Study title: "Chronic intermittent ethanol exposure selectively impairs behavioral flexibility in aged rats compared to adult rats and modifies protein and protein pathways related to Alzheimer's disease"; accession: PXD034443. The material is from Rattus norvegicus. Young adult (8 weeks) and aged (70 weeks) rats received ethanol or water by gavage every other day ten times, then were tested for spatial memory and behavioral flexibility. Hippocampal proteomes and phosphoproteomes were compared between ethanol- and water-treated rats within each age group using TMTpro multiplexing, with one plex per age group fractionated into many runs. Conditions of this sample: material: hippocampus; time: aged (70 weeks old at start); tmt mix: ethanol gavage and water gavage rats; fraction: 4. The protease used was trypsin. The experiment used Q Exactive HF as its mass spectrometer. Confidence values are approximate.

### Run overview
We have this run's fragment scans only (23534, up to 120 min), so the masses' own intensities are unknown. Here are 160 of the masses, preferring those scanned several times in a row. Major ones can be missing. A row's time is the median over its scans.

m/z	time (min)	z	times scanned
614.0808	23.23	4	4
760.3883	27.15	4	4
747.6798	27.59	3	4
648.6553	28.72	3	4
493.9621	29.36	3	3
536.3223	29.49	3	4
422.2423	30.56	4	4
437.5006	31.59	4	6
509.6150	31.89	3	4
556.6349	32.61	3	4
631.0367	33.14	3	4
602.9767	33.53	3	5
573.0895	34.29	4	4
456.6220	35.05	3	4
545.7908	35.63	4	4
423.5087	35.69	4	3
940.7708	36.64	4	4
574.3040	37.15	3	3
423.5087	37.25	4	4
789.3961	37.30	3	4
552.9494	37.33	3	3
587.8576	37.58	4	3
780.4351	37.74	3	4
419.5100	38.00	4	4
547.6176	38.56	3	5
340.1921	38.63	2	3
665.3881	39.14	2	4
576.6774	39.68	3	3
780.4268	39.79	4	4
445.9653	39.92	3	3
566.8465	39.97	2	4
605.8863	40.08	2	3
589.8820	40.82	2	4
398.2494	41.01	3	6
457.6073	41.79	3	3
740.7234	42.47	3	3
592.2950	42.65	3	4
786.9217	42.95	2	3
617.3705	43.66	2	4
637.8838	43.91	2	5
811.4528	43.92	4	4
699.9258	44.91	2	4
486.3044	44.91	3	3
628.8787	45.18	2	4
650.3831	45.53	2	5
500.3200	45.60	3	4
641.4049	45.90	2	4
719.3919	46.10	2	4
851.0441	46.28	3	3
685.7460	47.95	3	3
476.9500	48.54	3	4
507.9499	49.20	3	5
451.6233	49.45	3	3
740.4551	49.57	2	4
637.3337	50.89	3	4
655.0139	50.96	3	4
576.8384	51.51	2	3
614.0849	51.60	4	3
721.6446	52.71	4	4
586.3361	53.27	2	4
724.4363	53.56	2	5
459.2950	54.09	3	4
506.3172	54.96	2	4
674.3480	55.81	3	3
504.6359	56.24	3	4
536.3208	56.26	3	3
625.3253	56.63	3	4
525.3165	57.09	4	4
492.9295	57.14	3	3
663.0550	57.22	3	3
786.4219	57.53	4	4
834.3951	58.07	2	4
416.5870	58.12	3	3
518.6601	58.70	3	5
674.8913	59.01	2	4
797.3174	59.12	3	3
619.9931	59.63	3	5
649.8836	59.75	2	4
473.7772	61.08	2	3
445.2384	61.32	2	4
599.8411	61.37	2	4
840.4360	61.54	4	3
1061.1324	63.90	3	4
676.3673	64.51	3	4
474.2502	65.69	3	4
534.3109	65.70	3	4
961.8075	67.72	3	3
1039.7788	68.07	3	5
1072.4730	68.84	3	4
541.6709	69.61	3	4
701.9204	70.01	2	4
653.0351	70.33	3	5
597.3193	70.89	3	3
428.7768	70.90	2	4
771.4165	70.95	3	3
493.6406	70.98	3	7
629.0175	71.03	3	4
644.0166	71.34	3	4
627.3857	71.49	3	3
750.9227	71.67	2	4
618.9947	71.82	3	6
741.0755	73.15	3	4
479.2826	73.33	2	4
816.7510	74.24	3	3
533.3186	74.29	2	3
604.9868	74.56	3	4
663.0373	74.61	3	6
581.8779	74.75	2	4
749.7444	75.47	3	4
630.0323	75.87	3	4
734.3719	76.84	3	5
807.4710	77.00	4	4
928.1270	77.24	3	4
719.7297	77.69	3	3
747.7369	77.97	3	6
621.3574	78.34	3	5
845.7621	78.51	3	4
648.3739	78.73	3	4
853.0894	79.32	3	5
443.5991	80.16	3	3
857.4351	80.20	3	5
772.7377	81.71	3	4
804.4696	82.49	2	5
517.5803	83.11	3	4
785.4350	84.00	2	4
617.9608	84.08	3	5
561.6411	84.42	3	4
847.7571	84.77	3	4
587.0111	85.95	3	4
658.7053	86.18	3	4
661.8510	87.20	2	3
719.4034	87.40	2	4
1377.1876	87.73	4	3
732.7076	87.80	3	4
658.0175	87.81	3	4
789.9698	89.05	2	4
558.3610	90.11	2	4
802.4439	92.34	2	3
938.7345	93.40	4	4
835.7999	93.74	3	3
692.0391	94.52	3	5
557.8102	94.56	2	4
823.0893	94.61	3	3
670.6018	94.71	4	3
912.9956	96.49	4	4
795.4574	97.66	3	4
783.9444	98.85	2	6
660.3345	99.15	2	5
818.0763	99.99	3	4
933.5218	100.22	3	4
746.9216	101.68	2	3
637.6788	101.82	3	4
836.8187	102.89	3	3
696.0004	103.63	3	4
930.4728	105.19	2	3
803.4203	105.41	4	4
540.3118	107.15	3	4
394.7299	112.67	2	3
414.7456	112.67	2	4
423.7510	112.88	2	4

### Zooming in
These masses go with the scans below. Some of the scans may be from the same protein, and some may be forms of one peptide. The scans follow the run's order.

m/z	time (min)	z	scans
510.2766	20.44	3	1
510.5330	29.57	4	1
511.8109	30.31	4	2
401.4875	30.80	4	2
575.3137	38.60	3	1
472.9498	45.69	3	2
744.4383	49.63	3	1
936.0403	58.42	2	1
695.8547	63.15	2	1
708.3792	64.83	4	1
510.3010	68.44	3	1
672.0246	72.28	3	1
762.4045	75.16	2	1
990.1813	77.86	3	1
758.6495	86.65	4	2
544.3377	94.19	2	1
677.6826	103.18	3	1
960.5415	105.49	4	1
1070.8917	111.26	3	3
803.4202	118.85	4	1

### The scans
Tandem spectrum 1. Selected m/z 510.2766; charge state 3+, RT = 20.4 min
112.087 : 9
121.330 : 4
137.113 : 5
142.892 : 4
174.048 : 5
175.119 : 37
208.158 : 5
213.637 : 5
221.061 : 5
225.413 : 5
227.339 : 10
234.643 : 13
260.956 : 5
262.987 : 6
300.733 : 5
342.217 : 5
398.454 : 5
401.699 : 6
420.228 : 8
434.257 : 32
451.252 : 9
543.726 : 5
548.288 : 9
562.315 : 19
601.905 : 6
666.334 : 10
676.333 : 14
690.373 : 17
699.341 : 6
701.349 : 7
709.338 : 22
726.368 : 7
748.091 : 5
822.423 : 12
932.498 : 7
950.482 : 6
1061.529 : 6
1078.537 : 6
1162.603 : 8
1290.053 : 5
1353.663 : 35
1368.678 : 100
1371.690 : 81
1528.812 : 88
Peak identities: 175.12 [y1 +R] | 234.64 [y3^2+ +HR] | 726.37 [y5 +EE] | 420.23 [y6^2+ +I] | 548.29 [y8^2+ +QQ] | 434.26 [b1 +(tmtpro)-E] | 562.32 [b2 +Q] | 690.37 [b3 +Q] | 932.50 [b5 +IE] | 451.25 [y3-NH3] | 709.34 [y5-NH3] | 822.42 [y6-NH3] | 950.48 [y7-NH3] | 1078.54 [y8-NH3] | 1528.81 [prec] | 112.09 [imm(R-NH3)]
Suggested sequence: (tmtpro)-EQQIEEHRR - very high, 99%
Protein: Drebrin (Dbn1, Q07266)

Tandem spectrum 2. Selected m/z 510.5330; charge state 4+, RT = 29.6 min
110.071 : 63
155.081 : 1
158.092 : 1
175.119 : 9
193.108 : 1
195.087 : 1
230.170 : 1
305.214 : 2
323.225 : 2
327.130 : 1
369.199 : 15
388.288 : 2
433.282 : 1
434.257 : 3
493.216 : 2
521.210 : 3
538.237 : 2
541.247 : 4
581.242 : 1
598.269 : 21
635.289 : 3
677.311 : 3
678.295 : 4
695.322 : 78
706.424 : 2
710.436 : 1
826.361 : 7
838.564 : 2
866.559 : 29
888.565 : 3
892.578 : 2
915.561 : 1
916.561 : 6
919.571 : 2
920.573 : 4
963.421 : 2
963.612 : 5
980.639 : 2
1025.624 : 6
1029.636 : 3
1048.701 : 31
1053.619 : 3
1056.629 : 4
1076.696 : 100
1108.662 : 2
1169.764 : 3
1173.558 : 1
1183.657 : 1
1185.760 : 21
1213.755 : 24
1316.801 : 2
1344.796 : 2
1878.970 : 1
Peak identities: 175.12 [y1 +R] | 369.20 [y3 +GH] | 541.25 [y5 +GD] | 598.27 [y6 +G] | 695.32 [y7 +P] | 826.36 [y8 +M] | 963.42 [y9 +H] | 1173.56 [y11 +PL] | 434.26 [b1 +(tmtpro)-E] | 866.56 [b2 +K(tmtpro)] | 963.61 [b3 +P] | 1076.70 [b4 +L] | 1213.76 [b5 +H] | 1344.80 [b6 +M] | 158.09 [y1-NH3] | 581.24 [y6-NH3] | 677.31 [y7-H2O] | 678.30 [y7-NH3] | 838.56 [a2] | 1048.70 [a4] | 1185.76 [a5] | 1316.80 [a6] | 155.08 [internal-PG] | 195.09 [internal-GH] | 327.13 [internal-PGGD] | 521.21 [internal-PGGDGH] | 110.07 [imm(H)] | 305.21 [intact tag]
Suggested sequence: (tmtpro)-EK(tmtpro)PLHMPGGDGHR - very high, 99%
Protein: Anion exchange protein 3 (Slc4a3, P23348)

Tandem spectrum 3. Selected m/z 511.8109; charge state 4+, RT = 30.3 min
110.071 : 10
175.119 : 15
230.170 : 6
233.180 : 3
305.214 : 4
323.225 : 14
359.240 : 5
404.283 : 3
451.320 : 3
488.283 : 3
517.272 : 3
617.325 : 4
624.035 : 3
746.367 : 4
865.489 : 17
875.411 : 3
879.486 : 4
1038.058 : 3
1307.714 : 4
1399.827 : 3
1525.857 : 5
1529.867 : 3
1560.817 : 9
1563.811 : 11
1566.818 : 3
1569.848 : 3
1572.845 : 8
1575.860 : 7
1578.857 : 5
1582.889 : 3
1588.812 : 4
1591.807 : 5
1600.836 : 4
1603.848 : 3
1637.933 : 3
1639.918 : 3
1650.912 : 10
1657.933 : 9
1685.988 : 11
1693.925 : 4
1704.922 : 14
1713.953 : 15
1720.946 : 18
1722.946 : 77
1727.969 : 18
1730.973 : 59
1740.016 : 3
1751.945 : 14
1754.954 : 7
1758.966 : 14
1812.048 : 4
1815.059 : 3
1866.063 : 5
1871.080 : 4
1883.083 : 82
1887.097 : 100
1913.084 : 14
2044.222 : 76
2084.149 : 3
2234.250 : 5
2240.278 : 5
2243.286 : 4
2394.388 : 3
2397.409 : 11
Peak identities: 175.12 [y1 +R] | 359.24 [y3 +LA] | 488.28 [y4 +E] | 617.33 [y5 +E] | 746.37 [y6 +E] | 875.41 [y7 +E] | 1307.71 [y8 +K(tmtpro)] | 1685.99 [b6] | 624.04 [b8^3+ +LA] | 2044.22 [prec] | 305.21 [intact tag]
Suggested sequence: (tmtpro)-K(tmtpro)K(tmtpro)EEEELAR - high, 90%
Protein: STAM-binding protein (Stambp, Q8R424)

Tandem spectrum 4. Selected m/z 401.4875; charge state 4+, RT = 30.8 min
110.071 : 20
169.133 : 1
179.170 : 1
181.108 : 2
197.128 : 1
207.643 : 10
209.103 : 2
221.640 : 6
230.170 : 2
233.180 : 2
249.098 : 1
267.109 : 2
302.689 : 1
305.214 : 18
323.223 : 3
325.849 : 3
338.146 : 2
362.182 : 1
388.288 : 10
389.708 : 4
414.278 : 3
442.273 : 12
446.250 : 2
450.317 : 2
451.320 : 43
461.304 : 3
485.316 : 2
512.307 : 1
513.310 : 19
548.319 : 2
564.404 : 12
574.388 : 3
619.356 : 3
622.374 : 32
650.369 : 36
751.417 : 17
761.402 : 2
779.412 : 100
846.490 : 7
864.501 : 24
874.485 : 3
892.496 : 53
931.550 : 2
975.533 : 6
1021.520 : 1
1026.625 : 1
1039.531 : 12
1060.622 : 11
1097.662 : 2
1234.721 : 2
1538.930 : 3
Peak identities: 451.32 [y1 +K(tmtpro)] | 564.40 [y2 +L] | 442.27 [b1 +(tmtpro)-H] | 221.64 [b1^2+] | 513.31 [b2 +A] | 650.37 [b3 +H] | 779.41 [b4 +E] | 892.50 [b5 +L] | 1039.53 [b6 +M(ox)] | 1026.63 [y6-CH4SO] | 1097.66 [y7-CH4SO] | 761.40 [b4-H2O] | 874.49 [b5-H2O] | 975.53 [b6-CH4SO] | 1021.52 [b6-H2O] | 414.28 [a1] | 485.32 [a2] | 622.37 [a3] | 751.42 [a4] | 864.50 [a5] | 181.11 [internal-AH-CO] | 209.10 [internal-AH] | 249.10 [internal-HE-H2O] | 267.11 [internal-HE] | 338.15 [internal-AHE] | 110.07 [imm(H)] | 305.21 [intact tag]
Suggested sequence: (tmtpro)-HAHELM(ox)LK(tmtpro) - very high, 99%
Protein: Syntaxin binding protein 5L (Stxbp5l, D3ZU84)

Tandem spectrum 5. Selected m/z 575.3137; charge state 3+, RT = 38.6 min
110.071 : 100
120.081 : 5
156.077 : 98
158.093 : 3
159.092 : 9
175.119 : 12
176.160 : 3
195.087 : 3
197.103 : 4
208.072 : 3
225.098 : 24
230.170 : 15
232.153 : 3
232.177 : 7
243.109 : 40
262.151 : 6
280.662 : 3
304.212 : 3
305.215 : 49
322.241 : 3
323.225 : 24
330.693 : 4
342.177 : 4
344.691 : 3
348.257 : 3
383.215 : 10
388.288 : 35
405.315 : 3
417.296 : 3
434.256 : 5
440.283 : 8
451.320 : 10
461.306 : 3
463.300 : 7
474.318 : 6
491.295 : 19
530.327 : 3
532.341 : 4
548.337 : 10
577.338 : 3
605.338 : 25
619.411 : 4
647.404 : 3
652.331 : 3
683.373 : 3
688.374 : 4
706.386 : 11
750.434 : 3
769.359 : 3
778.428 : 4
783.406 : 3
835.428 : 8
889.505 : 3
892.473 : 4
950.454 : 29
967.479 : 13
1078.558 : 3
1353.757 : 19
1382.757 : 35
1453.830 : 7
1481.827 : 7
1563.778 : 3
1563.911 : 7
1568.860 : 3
Peak identities: 156.08 [y1 +H] | 243.11 [y2 +S] | 342.18 [y3 +V] | 889.51 [y5 +DK(tmtpro)] | 491.30 [b1 +(tmtpro)-W] | 605.34 [b2 +N] | 706.39 [b3 +T] | 835.43 [b4 +E] | 950.45 [b5 +D] | 1382.76 [b6 +K(tmtpro)] | 1481.83 [b7 +V] | 1568.86 [b8 +S] | 225.10 [y2-H2O] | 688.37 [b3-H2O] | 683.37 [b6-NH3^2+] | 463.30 [a1] | 577.34 [a2] | 1453.83 [a7] | 548.34 [internal-DK(tmtpro)] | 619.41 [internal-K(tmtpro)VS] | 647.40 [internal-DK(tmtpro)V] | 778.43 [internal-TEDK(tmtpro)] | 110.07 [imm(H)] | 159.09 [imm(W)] | 305.22 [intact tag]
Suggested sequence: (tmtpro)-WNTEDK(tmtpro)VSH - very high, 99%
Protein: Phosphoglycerate kinase 1 (Pgk1, P16617)

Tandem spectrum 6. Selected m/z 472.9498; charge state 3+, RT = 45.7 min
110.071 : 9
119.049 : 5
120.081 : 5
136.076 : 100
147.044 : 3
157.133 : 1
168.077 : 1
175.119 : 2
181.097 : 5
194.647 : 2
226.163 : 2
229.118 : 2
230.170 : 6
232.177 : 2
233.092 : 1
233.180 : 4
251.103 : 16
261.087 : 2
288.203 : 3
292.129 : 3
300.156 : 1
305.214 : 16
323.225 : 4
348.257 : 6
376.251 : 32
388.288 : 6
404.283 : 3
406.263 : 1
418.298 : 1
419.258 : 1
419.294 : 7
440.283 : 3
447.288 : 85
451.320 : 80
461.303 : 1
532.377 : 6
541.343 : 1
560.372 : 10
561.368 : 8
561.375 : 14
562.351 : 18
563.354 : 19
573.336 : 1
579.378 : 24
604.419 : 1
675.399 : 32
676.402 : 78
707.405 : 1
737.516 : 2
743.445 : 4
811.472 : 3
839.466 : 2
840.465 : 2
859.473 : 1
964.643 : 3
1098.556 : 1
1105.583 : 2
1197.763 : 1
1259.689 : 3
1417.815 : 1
Peak identities: 451.32 [y1 +K(tmtpro)] | 226.16 [y1^2+] | 579.38 [y2 +Q] | 376.25 [b1 +(tmtpro)-A] | 447.29 [b2 +A] | 560.37 [b3 +I] | 675.40 [b4 +D] | 561.37 [y2-H2O] | 562.35 [y2-NH3] | 839.47 [y4-H2O] | 348.26 [a1] | 419.29 [a2] | 532.38 [a3] | 229.12 [internal-ID] | 292.13 [internal-YQ] | 300.16 [internal-AID] | 136.08 [imm(Y)] | 305.21 [intact tag]
Suggested sequence: (tmtpro)-AAIDYQK(tmtpro) - very high, 99%
Protein: S-adenosylmethionine synthase isoform type-2 (Mat2a, P18298)

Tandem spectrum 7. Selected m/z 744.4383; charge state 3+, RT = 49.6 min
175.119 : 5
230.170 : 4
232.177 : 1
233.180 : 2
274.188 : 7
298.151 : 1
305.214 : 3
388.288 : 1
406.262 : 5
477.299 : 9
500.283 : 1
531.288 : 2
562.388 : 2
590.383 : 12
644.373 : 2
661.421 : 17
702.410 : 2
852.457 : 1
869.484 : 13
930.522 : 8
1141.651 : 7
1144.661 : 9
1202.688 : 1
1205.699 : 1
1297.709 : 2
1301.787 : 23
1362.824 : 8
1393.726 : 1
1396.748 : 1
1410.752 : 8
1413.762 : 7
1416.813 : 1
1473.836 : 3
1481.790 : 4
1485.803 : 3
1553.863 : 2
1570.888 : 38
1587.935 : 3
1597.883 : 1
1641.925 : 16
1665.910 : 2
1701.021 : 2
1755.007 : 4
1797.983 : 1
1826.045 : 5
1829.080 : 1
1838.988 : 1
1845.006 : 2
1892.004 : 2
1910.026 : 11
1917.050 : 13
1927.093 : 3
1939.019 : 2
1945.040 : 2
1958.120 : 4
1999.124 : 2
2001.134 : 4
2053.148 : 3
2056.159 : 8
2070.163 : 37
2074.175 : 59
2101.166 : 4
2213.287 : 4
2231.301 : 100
Peak identities: 175.12 [y1 +R] | 274.19 [y2 +V] | 531.29 [y4 +QE] | 644.37 [y5 +I] | 869.48 [y7 +PQ] | 1301.79 [y8 +K(tmtpro)] | 1416.81 [y9 +D] | 1473.84 [y10 +G] | 1570.89 [y11 +P] | 1641.93 [y12 +A] | 1755.01 [y13 +I] | 1826.05 [y14 +A] | 406.26 [b1 +(tmtpro)-T] | 477.30 [b2 +A] | 590.38 [b3 +I] | 661.42 [b4 +A] | 930.52 [b7 +PGD] | 1362.82 [b8 +K(tmtpro)] | 1587.94 [b10 +PQ] | 1701.02 [b11 +I] | 1829.08 [b12 +Q] | 1958.12 [b13 +E] | 852.46 [y7-NH3] | 1553.86 [y11-NH3] | 562.39 [a3] | 2231.30 [prec] | 702.41 [internal-PGDK(tmtpro)] | 305.21 [intact tag]
Suggested sequence: (tmtpro)-TAIAPGDK(tmtpro)PQIQEVR - very high, 99%
Protein: Anion exchange protein 3 (Slc4a3, P23348)

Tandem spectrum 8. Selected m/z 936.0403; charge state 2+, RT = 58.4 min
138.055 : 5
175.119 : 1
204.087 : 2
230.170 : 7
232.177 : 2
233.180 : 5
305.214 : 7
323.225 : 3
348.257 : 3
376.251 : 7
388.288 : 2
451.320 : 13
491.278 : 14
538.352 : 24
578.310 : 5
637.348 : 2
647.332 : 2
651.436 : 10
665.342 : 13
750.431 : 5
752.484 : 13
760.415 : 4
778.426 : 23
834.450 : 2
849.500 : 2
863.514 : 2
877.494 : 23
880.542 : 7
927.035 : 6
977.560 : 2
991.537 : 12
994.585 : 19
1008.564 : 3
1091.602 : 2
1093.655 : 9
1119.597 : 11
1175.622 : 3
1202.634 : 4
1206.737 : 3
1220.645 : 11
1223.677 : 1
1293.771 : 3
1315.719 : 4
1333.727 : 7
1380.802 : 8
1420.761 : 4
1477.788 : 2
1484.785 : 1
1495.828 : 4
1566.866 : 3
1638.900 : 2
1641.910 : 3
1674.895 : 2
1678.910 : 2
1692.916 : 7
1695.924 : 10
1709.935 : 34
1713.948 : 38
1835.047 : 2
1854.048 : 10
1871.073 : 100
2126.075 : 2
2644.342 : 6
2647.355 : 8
Peak identities: 451.32 [y1 +K(tmtpro)] | 538.35 [y2 +S] | 651.44 [y3 +I] | 752.48 [y4 +T] | 880.54 [y5 +Q] | 994.59 [y6 +N] | 1093.66 [y7 +V] | 1206.74 [y8 +L] | 1293.77 [y9 +S] | 1380.80 [y10 +S] | 1495.83 [y11 +D] | 376.25 [b1 +(tmtpro)-A] | 491.28 [b2 +D] | 578.31 [b3 +S] | 665.34 [b4 +S] | 778.43 [b5 +L] | 877.49 [b6 +V] | 991.54 [b7 +N] | 1119.60 [b8 +Q] | 1220.65 [b9 +T] | 1333.73 [b10 +I] | 1420.76 [b11 +S] | 863.51 [y5-NH3] | 977.56 [y6-NH3] | 647.33 [b4-H2O] | 760.42 [b5-H2O] | 1202.63 [b9-H2O] | 1315.72 [b10-H2O] | 348.26 [a1] | 637.35 [a4] | 750.43 [a5] | 849.50 [a6] | 1091.60 [a8] | 927.04 [prec-H2O^2+] | 1871.07 [prec] | 305.21 [intact tag]
Suggested sequence: (tmtpro)-ADSSLVNQTISK(tmtpro) - very high, 99%
Protein: Coiled-coil domain-containing protein 91 (Ccdc91, Q6AY97)

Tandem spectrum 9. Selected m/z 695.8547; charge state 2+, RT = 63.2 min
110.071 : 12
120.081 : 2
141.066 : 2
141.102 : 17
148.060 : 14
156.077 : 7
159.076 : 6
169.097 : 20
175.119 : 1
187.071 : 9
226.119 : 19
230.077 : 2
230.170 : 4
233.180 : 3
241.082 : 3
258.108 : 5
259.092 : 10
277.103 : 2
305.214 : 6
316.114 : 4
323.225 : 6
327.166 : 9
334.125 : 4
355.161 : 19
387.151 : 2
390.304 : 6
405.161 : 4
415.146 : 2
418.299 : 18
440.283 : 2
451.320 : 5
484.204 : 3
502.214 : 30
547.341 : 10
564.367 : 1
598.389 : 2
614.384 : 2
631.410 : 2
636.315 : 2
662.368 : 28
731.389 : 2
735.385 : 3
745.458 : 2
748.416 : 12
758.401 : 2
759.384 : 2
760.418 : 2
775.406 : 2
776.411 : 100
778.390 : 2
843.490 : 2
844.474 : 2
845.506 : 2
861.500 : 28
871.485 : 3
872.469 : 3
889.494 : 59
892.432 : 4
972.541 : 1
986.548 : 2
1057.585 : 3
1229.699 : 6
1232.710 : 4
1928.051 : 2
Peak identities: 148.06 [y1 +E] | 277.10 [y2 +E] | 334.13 [y3 +G] | 405.16 [y4 +A] | 502.21 [y5 +P] | 418.30 [b1 +(tmtpro)-I] | 547.34 [b2 +E] | 662.37 [b3 +D] | 776.41 [b4 +N] | 889.49 [b5 +L] | 986.55 [b6 +P] | 1057.59 [b7 +A] | 259.09 [y2-H2O] | 316.11 [y3-H2O] | 387.15 [y4-H2O] | 484.20 [y5-H2O] | 758.40 [b4-H2O] | 759.38 [b4-NH3] | 871.49 [b5-H2O] | 872.47 [b5-NH3] | 390.30 [a1] | 748.42 [a4] | 861.50 [a5] | 141.10 [internal-PA-CO] | 159.08 [internal-GE-CO] | 169.10 [internal-PA] | 187.07 [internal-GE] | 226.12 [internal-PAG] | 230.08 [internal-DN] | 258.11 [internal-AGE] | 355.16 [internal-PAGE] | 305.21 [intact tag]
Suggested sequence: (tmtpro)-IEDNLPAGEE - very high, 99%
Protein: Trafficking protein particle complex subunit 3 (Trappc3, Q5U1Z2)

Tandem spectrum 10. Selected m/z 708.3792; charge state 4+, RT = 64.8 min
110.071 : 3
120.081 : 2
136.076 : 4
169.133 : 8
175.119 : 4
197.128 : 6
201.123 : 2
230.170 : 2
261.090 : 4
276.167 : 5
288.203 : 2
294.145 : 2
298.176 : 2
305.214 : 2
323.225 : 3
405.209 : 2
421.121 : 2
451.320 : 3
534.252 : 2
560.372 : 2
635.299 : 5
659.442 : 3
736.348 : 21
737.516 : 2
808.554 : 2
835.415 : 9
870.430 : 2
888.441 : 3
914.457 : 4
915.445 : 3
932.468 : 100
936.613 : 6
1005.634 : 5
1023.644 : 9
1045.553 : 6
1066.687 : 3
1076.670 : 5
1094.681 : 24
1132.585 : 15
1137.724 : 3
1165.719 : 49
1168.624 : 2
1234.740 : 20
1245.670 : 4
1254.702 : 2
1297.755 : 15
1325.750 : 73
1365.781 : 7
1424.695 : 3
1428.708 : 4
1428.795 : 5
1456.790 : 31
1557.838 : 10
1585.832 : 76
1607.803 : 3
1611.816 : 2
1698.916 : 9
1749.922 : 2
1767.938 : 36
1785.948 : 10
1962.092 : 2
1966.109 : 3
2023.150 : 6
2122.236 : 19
Peak identities: 175.12 [y1 +R] | 276.17 [y2 +T] | 405.21 [y3 +E] | 534.25 [y4 +E] | 635.30 [y5 +T] | 736.35 [y6 +T] | 835.42 [y7 +V] | 932.47 [y8 +P] | 1045.55 [y9 +L] | 1132.59 [y10 +S] | 1245.67 [y11 +I] | 737.52 [b1 +(tmtpro)-K(tmtpro)] | 808.55 [b2 +A] | 936.61 [b3 +Q] | 1023.64 [b4 +S] | 1094.68 [b5 +A] | 1165.72 [b6 +A] | 1325.75 [b7 +C(cam)] | 1456.79 [b8 +M] | 1585.83 [b9 +E] | 1698.92 [b10 +I] | 1785.95 [b11 +S] | 914.46 [y8-H2O] | 915.45 [y8-NH3] | 1005.63 [b4-H2O] | 1076.67 [b5-H2O] | 1767.94 [b11-H2O] | 1066.69 [a5] | 1137.72 [a6] | 1297.76 [a7] | 1428.80 [a8] | 1557.84 [a9] | 169.13 [internal-PV-CO] | 197.13 [internal-PV] | 201.12 [internal-IS] | 261.09 [internal-ME] | 298.18 [internal-SLP] | 421.12 [internal-C(cam)ME] | 305.21 [intact tag]
Suggested sequence: (tmtpro)-K(tmtpro)AQSAAC(cam)MEISLPVTTEETR - very high, 99%
Protein: Syntaxin binding protein 5L (Stxbp5l, D3ZU84)

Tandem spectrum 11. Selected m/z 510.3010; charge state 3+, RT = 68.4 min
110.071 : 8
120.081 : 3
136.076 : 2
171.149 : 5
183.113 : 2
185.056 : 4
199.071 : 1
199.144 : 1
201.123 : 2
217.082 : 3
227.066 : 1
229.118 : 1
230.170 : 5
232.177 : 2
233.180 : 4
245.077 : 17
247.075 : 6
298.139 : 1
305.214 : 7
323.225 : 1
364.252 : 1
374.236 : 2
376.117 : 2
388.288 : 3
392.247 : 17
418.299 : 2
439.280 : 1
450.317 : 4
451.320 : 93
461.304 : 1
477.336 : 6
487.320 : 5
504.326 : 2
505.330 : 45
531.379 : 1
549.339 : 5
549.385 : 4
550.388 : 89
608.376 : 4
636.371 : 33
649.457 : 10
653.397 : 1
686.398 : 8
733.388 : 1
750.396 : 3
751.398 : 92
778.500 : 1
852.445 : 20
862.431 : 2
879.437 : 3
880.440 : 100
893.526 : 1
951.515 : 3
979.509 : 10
Peak identities: 451.32 [y1 +K(tmtpro)] | 550.39 [y2 +V] | 649.46 [y3 +V] | 778.50 [y4 +E] | 893.53 [y5 +D] | 392.25 [b1 +(tmtpro)-S] | 505.33 [b2 +L] | 636.37 [b3 +M] | 751.40 [b4 +D] | 880.44 [b5 +E] | 979.51 [b6 +V] | 487.32 [b2-H2O] | 733.39 [b4-H2O] | 862.43 [b5-H2O] | 364.25 [a1] | 477.34 [a2] | 608.38 [a3] | 852.45 [a5] | 951.52 [a6] | 171.15 [internal-VV-CO] | 199.14 [internal-VV] | 201.12 [internal-EV-CO] | 217.08 [internal-DE-CO] | 227.07 [internal-DE-H2O] | 229.12 [internal-EV] | 245.08 [internal-DE] | 247.08 [internal-MD] | 376.12 [internal-MDE] | 305.21 [intact tag]
Suggested sequence: (tmtpro)-SLMDEVVK(tmtpro) - very high, 99%
Protein: Phosphoglycerate kinase 1 (Pgk1, P16617)

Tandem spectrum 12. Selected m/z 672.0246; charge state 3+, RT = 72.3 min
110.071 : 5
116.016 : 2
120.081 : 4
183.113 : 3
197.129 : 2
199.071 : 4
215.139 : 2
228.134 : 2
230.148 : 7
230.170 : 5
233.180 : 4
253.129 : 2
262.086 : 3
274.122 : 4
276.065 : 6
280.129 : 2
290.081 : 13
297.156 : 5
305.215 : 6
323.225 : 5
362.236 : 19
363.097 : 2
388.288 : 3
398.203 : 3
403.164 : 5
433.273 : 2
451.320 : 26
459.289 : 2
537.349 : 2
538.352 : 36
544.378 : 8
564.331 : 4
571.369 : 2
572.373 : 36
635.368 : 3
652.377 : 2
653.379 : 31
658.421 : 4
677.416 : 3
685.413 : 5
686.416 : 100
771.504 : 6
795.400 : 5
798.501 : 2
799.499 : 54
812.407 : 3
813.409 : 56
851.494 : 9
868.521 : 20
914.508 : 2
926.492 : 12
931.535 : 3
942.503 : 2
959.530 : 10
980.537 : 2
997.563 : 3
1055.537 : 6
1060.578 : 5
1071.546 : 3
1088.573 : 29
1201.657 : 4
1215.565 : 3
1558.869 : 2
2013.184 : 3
Peak identities: 451.32 [y1 +K(tmtpro)] | 538.35 [y2 +S] | 653.38 [y3 +D] | 813.41 [y4 +C(cam)] | 926.49 [y5 +I] | 1055.54 [y6 +E] | 1215.57 [y7 +C(cam)] | 362.24 [b1 +(tmtpro)-G] | 459.29 [b2 +P] | 572.37 [b3 +L] | 686.42 [b4 +N] | 799.50 [b5 +L] | 959.53 [b6 +C(cam)] | 1088.57 [b7 +E] | 1201.66 [b8 +I] | 635.37 [y3-H2O] | 795.40 [y4-H2O] | 398.20 [y4-H2O^2+] | 942.50 [b6-NH3] | 1071.55 [b7-NH3] | 544.38 [a3] | 658.42 [a4] | 771.50 [a5] | 931.54 [a6] | 1060.58 [a7] | 228.13 [internal-LN] | 262.09 [internal-C(cam)E-CO] | 274.12 [internal-LC(cam)] | 276.07 [internal-C(cam)D] | 290.08 [internal-C(cam)E] | 363.10 [internal-C(cam)DS] | 403.16 [internal-LC(cam)E] | 305.22 [intact tag]
Suggested sequence: (tmtpro)-GPLNLC(cam)EIC(cam)DSK(tmtpro) - very high, 99%
Protein: Pleckstrin homology domain-containing family G member 5 (Plekhg5, Q6RFZ7)

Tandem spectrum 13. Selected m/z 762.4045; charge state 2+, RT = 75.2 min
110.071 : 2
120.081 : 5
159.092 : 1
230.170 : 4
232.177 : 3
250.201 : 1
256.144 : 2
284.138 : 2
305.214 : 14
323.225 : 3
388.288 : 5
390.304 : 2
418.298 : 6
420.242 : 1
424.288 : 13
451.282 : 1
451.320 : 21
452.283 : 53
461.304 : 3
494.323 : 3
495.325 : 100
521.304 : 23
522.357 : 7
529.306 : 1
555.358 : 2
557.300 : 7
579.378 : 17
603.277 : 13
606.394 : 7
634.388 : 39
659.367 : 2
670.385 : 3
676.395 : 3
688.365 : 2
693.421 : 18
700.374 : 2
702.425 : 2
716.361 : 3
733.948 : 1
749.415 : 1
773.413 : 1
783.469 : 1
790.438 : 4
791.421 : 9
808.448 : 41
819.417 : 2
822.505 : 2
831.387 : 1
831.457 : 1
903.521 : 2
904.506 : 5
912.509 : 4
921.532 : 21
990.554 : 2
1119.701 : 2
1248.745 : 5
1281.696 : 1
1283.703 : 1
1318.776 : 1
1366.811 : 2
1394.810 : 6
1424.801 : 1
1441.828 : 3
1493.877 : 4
Peak identities: 451.32 [y1 +K(tmtpro)] | 522.36 [y2 +A] | 579.38 [y3 +G] | 693.42 [y4 +N] | 808.45 [y5 +D] | 921.53 [y6 +L] | 452.28 [b1 +(tmtpro)-F] | 603.28 [b2 +C(triox)] | 716.36 [b3 +L] | 831.39 [b4 +D] | 676.40 [y4-NH3] | 790.44 [y5-H2O] | 791.42 [y5-NH3] | 903.52 [y6-H2O] | 904.51 [y6-NH3] | 424.29 [a1] | 688.37 [a3] | 120.08 [imm(F)] | 305.21 [intact tag]
Suggested sequence: (tmtpro)-FC(triox)LDNGAK(tmtpro) - high, 90%
Protein: Phosphoglycerate kinase 1 (Pgk1, P16617)

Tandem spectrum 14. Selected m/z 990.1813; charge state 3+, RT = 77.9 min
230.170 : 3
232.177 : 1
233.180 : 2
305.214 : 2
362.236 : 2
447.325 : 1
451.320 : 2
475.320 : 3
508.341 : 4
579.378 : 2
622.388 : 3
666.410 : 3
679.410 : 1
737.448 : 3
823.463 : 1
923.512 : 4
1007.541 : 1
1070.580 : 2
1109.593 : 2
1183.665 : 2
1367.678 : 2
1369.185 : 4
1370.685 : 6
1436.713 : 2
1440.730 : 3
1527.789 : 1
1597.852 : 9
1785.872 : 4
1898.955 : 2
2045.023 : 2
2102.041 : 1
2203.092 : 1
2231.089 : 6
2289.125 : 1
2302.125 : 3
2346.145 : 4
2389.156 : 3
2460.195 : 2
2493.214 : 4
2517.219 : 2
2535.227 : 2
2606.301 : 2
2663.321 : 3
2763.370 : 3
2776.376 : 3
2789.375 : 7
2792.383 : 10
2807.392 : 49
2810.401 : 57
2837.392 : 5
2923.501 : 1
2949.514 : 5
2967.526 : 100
Peak identities: 451.32 [y1 +K(tmtpro)] | 508.34 [y2 +G] | 579.38 [y3 +A] | 666.41 [y4 +S] | 737.45 [y5 +A] | 923.51 [y7 +GE] | 1070.58 [y8 +F] | 1183.67 [y9 +L] | 1597.85 [y12 +REE] | 362.24 [b1 +(tmtpro)-G] | 475.32 [b2 +L] | 622.39 [b3 +F] | 679.41 [b4 +G] | 823.46 [b6 +GS] | 1109.59 [b9 +GQT] | 1527.79 [b12 +FDR] | 1785.87 [b14 +EE] | 1898.96 [b15 +L] | 447.33 [a2] | 305.21 [intact tag]
Suggested sequence: (tmtpro)-GLFGGSGQTFDREELFGEASAGK(tmtpro) - high, 90%
Protein: Syntaxin binding protein 5L (Stxbp5l, D3ZU84)

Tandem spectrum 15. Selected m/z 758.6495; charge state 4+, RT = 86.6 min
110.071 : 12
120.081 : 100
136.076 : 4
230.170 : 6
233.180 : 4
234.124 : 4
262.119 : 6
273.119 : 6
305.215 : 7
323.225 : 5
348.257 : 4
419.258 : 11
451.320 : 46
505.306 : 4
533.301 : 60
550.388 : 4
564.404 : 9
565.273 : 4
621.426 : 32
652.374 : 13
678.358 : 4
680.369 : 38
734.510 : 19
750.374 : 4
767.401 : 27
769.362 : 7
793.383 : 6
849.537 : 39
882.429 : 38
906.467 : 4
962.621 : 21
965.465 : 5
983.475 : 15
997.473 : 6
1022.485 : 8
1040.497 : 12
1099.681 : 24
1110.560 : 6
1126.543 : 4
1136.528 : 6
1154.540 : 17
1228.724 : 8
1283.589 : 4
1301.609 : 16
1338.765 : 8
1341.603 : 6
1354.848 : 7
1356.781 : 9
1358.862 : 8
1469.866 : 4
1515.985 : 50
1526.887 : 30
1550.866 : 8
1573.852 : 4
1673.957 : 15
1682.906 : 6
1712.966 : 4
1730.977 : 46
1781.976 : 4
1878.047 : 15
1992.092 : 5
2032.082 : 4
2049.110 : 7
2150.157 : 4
Peak identities: 451.32 [y1 +K(tmtpro)] | 564.40 [y2 +I] | 621.43 [y3 +G] | 734.51 [y4 +L] | 849.54 [y5 +D] | 962.62 [y6 +I] | 1099.68 [y7 +H] | 1228.72 [y8 +E] | 1356.78 [y9 +Q] | 1469.87 [y10 +I] | 1526.89 [y11 +G] | 1673.96 [y12 +F] | 1730.98 [y13 +G] | 1878.05 [y14 +F] | 1992.09 [y15 +N] | 2049.11 [y16 +G] | 2150.16 [y17 +T] | 419.26 [b1 +(tmtpro)-N] | 533.30 [b2 +N] | 680.37 [b3 +F] | 767.40 [b4 +S] | 882.43 [b5 +D] | 983.48 [b6 +T] | 1040.50 [b7 +G] | 1154.54 [b8 +N] | 1301.61 [b9 +F] | 1338.77 [y9-H2O] | 1712.97 [y13-H2O] | 2032.08 [y16-NH3] | 750.37 [b4-NH3] | 965.47 [b6-H2O] | 1022.49 [b7-H2O] | 1136.53 [b8-H2O] | 1283.59 [b9-H2O] | 1341.60 [b10-NH3] | 505.31 [a2] | 652.37 [a3] | 1126.54 [a8] | 234.12 [internal-NF-CO] | 262.12 [internal-NF] | 273.12 [internal-TGN] | 110.07 [imm(H)] | 120.08 [imm(F)] | 305.22 [intact tag]
Suggested sequence: (tmtpro)-NNFSDTGNFGFGIQEHIDLGIK(tmtpro) - very high, 99%
Protein: Large ribosomal subunit protein uL5 (Rpl11, P62914)

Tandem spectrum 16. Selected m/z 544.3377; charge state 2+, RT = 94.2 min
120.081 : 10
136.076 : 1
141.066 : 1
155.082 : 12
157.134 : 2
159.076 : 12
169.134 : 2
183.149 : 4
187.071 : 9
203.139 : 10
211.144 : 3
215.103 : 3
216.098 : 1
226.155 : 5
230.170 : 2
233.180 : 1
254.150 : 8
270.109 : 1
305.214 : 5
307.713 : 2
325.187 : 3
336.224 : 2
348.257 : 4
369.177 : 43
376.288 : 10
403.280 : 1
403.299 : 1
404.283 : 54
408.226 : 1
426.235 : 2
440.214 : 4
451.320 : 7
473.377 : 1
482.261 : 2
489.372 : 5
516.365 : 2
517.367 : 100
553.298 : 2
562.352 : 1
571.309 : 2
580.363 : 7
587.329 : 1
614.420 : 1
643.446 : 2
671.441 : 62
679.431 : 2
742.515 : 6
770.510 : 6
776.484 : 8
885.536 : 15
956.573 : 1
Peak identities: 203.14 [y2 +AL] | 571.31 [y6] | 404.28 [b1 +(tmtpro)-V] | 517.37 [b2 +L] | 614.42 [b3 +P] | 671.44 [b4 +G] | 770.51 [b5 +V] | 885.54 [b6 +D] | 956.57 [b7 +A] | 553.30 [y6-H2O] | 376.29 [a1] | 489.37 [a2] | 643.45 [a4] | 742.52 [a5] | 155.08 [internal-PG] | 159.08 [internal-DA-CO] | 183.15 [internal-LP-CO] | 187.07 [internal-DA] | 211.14 [internal-LP] | 215.10 [internal-VD] | 254.15 [internal-PGV] | 369.18 [internal-PGVD] | 440.21 [internal-PGVDA] | 305.21 [intact tag]
Suggested sequence: (tmtpro)-VLPGVDAL - very high, 99%
Protein: Phosphoglycerate kinase 1 (Pgk1, P16617)

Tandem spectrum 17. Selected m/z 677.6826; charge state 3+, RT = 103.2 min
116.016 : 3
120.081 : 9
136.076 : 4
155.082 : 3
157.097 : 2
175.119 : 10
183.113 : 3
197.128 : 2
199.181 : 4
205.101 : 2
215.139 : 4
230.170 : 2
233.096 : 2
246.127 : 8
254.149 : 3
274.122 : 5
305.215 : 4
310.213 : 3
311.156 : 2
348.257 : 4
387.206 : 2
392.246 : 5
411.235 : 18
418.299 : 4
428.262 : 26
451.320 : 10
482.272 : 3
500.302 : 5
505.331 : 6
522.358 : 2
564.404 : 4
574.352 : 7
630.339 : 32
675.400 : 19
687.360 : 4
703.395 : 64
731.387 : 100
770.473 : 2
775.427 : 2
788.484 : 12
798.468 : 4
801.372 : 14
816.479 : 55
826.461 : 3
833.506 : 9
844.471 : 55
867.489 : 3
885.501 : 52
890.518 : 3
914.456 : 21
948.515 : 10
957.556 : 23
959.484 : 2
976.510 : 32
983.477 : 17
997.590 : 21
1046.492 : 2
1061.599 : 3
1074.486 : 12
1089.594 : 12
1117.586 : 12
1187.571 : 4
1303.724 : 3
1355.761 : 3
Peak identities: 175.12 [y1 +R] | 428.26 [y4 +PGV] | 630.34 [y6 +MA] | 731.39 [y7 +T] | 844.47 [y8 +I] | 957.56 [y9 +L] | 1117.59 [y10 +C(cam)] | 392.25 [b1 +(tmtpro)-S] | 505.33 [b2 +L] | 801.37 [b4 +S(ph)E] | 914.46 [b5 +L] | 1074.49 [b6 +C(cam)] | 1187.57 [b7 +L] | 411.24 [y4-NH3] | 482.27 [y5-NH3] | 826.46 [y8-H2O] | 574.35 [b3-H3PO4] | 703.40 [b4-H3PO4] | 816.48 [b5-H3PO4] | 976.51 [b6-H3PO4] | 1089.59 [b7-H3PO4] | 1303.72 [b9-H3PO4] | 1046.49 [a6] | 155.08 [internal-PG] | 157.10 [internal-GV] | 197.13 [internal-IT-H2O] | 205.10 [internal-TM-CO] | 215.14 [internal-IT] | 233.10 [internal-TM] | 246.13 [internal-LC(cam)-CO] | 254.15 [internal-PGV] | 274.12 [internal-LC(cam)] | 387.21 [internal-LC(cam)L] | 305.22 [intact tag]
Suggested sequence: (tmtpro)-SLS(ph)ELC(cam)LITMAPGVR - very high, 99%
Protein: Pleckstrin homology domain-containing family G member 5 (Plekhg5, Q6RFZ7)

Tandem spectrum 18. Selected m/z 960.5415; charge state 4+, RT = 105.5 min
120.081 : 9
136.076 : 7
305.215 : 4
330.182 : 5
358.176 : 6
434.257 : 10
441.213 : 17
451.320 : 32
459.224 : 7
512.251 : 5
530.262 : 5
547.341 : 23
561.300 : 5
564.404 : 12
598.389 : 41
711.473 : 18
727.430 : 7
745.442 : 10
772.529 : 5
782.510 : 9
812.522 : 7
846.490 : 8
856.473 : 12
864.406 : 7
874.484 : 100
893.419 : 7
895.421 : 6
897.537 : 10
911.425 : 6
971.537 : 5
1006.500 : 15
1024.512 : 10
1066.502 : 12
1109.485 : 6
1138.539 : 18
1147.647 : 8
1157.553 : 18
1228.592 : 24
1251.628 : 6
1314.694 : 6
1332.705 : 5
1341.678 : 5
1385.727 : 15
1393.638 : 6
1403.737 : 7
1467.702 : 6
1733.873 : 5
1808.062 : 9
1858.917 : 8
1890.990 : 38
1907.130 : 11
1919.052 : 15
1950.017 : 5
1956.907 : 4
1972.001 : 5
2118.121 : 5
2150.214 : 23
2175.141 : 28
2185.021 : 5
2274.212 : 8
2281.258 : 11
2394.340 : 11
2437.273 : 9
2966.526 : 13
Peak identities: 451.32 [y1 +K(tmtpro)] | 564.40 [y2 +L] | 711.47 [y3 +F] | 812.52 [y4 +T] | 772.53 [b4] | 1147.65 [b7 +NNM(ox)] | 1808.06 [b10 +LDK(tmtpro)] | 1907.13 [b11 +V] | 2150.21 [b13 +NE] | 2281.26 [b14 +M] | 2394.34 [b15 +I] | 120.08 [imm(F)] | 305.22 [intact tag]
Suggested sequence: (tmtpro)-IQLINNM(ox)LDK(tmtpro)VNEMIIGGGMAFTFLK(tmtpro) - high, 90%
Protein: Phosphoglycerate kinase 1 (Pgk1, P16617)
Another precursor seems to contribute: (tmtpro)-MEQMSLMALADTIATTSTDIGESR, charge 3, m/z 959.47; its peaks: 561.30 [y5] | 864.41 [y8] | 911.43 [b5] | 1024.51 [b6] | 1066.50 [y10]

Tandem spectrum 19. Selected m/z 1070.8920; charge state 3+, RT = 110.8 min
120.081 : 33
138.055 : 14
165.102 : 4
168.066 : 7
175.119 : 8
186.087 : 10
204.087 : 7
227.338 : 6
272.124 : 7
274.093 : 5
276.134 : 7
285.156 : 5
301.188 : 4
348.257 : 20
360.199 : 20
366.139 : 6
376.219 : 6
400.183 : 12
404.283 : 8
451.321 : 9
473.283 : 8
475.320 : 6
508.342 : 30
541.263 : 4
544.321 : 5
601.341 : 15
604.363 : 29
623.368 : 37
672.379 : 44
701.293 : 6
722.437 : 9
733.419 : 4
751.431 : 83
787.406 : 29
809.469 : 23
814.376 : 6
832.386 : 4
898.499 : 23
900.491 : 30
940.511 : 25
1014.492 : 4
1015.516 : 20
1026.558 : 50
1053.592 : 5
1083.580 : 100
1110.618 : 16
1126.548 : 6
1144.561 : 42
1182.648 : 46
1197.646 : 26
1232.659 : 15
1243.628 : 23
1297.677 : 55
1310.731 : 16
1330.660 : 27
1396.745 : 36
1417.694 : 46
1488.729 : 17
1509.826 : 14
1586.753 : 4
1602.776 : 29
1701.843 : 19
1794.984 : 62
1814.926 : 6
Peak identities: 175.12 [y1 +R] | 360.20 [y3 +GQ] | 473.28 [y4 +I] | 544.32 [y5 +A] | 601.34 [y6 +G] | 672.38 [y7 +A] | 787.41 [y8 +D] | 900.49 [y9 +I] | 1015.52 [y10 +D] | 1144.56 [y11 +E] | 1243.63 [y12 +V] | 1330.66 [y13 +S] | 1417.69 [y14 +S] | 1488.73 [y15 +A] | 1602.78 [y16 +N] | 1701.84 [y17 +V] | 1814.93 [y18 +I] | 404.28 [b1 +(tmtpro)-V] | 475.32 [b2 +A] | 604.36 [b3 +E] | 751.43 [b4 +F] | 898.50 [b5 +F] | 1026.56 [b6 +Q] | 1083.58 [b7 +G] | 1182.65 [b8 +V] | 1297.68 [b9 +D] | 1396.75 [b10 +V] | 1509.83 [b11 +I] | 1126.55 [y11-H2O] | 733.42 [b4-H2O] | 186.09 [internal-QG] | 272.12 [internal-GVD] | 276.13 [internal-FQ] | 285.16 [internal-QGV] | 400.18 [internal-QGVD] | 120.08 [imm(F)]
Suggested sequence: (tmtpro)-VAEFFQGVDVIVNASSVEDIDAGAIGQR - very high, 99%
Protein: Drebrin (Dbn1, Q07266)

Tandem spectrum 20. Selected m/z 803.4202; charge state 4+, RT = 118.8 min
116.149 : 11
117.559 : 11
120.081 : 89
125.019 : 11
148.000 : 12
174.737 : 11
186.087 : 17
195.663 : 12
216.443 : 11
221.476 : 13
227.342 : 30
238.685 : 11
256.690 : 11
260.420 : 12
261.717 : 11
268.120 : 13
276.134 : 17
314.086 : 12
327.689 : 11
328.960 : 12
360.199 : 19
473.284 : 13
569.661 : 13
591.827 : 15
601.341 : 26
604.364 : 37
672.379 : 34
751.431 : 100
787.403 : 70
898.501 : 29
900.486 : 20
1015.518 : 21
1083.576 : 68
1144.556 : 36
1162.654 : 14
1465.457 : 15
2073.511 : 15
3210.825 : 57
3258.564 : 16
Same neutral mass as scan 19, at another charge, but 8 min later. Recurring here: scan 19's y3, y4, y6, y7, y8, y9, y10 and y11.
Peak identities: 360.20 [y3 +GQR] | 473.28 [y4 +I] | 601.34 [y6 +GA] | 672.38 [y7 +A] | 787.40 [y8 +D] | 900.49 [y9 +I] | 1015.52 [y10 +D] | 1144.56 [y11 +E] | 604.36 [b3 +(tmtpro)-VAE] | 751.43 [b4 +F] | 898.50 [b5 +F] | 1083.58 [b7 +QG] | 186.09 [internal-QG] | 276.13 [internal-FQ] | 120.08 [imm(F)]
Suggested sequence: (tmtpro)-VAEFFQGVDVIVNASSVEDIDAGAIGQR - high, 90%
Protein: Drebrin (Dbn1, Q07266)

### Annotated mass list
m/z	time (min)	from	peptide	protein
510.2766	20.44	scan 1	(tmtpro)-EQQIEEHRR	Dbn1
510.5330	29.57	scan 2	(tmtpro)-EK(tmtpro)PLHMPGGDGHR	Slc4a3
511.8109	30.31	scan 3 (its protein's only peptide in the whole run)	(tmtpro)-K(tmtpro)K(tmtpro)EEEELAR	Stambp (rests on one peptide)
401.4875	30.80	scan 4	(tmtpro)-HAHELM(ox)LK(tmtpro)	Stxbp5l
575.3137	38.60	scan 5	(tmtpro)-WNTEDK(tmtpro)VSH	Pgk1
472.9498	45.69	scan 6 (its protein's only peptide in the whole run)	(tmtpro)-AAIDYQK(tmtpro)	Mat2a (rests on one peptide)
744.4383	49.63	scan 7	(tmtpro)-TAIAPGDK(tmtpro)PQIQEVR	Slc4a3
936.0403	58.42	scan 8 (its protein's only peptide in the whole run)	(tmtpro)-ADSSLVNQTISK(tmtpro)	Ccdc91 (rests on one peptide)
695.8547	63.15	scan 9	(tmtpro)-IEDNLPAGEE	Trappc3
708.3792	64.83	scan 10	(tmtpro)-K(tmtpro)AQSAAC(cam)MEISLPVTTEETR	Stxbp5l
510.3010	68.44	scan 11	(tmtpro)-SLMDEVVK(tmtpro)	Pgk1
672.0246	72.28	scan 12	(tmtpro)-GPLNLC(cam)EIC(cam)DSK(tmtpro)	Plekhg5
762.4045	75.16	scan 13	(tmtpro)-FC(triox)LDNGAK(tmtpro)	Pgk1
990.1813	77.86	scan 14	(tmtpro)-GLFGGSGQTFDREELFGEASAGK(tmtpro)	Stxbp5l
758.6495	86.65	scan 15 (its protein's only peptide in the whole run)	(tmtpro)-NNFSDTGNFGFGIQEHIDLGIK(tmtpro)	Rpl11 (rests on one peptide)
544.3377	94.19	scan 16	(tmtpro)-VLPGVDAL	Pgk1
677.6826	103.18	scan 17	(tmtpro)-SLS(ph)ELC(cam)LITMAPGVR	Plekhg5
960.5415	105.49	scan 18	(tmtpro)-IQLINNM(ox)LDK(tmtpro)VNEMIIGGGMAFTFLK(tmtpro)	Pgk1
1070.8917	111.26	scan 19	(tmtpro)-VAEFFQGVDVIVNASSVEDIDAGAIGQR	Dbn1
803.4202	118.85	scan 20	(tmtpro)-VAEFFQGVDVIVNASSVEDIDAGAIGQR	Dbn1

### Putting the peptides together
- Scans 1, 19 and 20: 2 peptides of Drebrin (Dbn1, Q07266). These scans cover residues 105-132 and 229-237 of its 707 residues.
- Scans 2 and 7: 2 peptides of Anion exchange protein 3 (Slc4a3, P23348). These scans cover residues 486-498 and 1060-1074 of its 1227 residues.
- Scans 4, 10 and 14: 3 peptides of Syntaxin binding protein 5L (Stxbp5l, D3ZU84). These scans cover residues 789-808, 1084-1106 and 1169-1176 of its 1185 residues.
- Scans 5, 11, 13, 16 and 18: 5 peptides of Phosphoglycerate kinase 1 (Pgk1, P16617). These scans cover residues 49-56, 221-246, 354-361, 383-391 and 407-414 of its 417 residues.
- Scans 12 and 17: 2 peptides of Pleckstrin homology domain-containing family G member 5 (Plekhg5, Q6RFZ7). These scans cover residues 22-33 and 928-942 of its 1039 residues.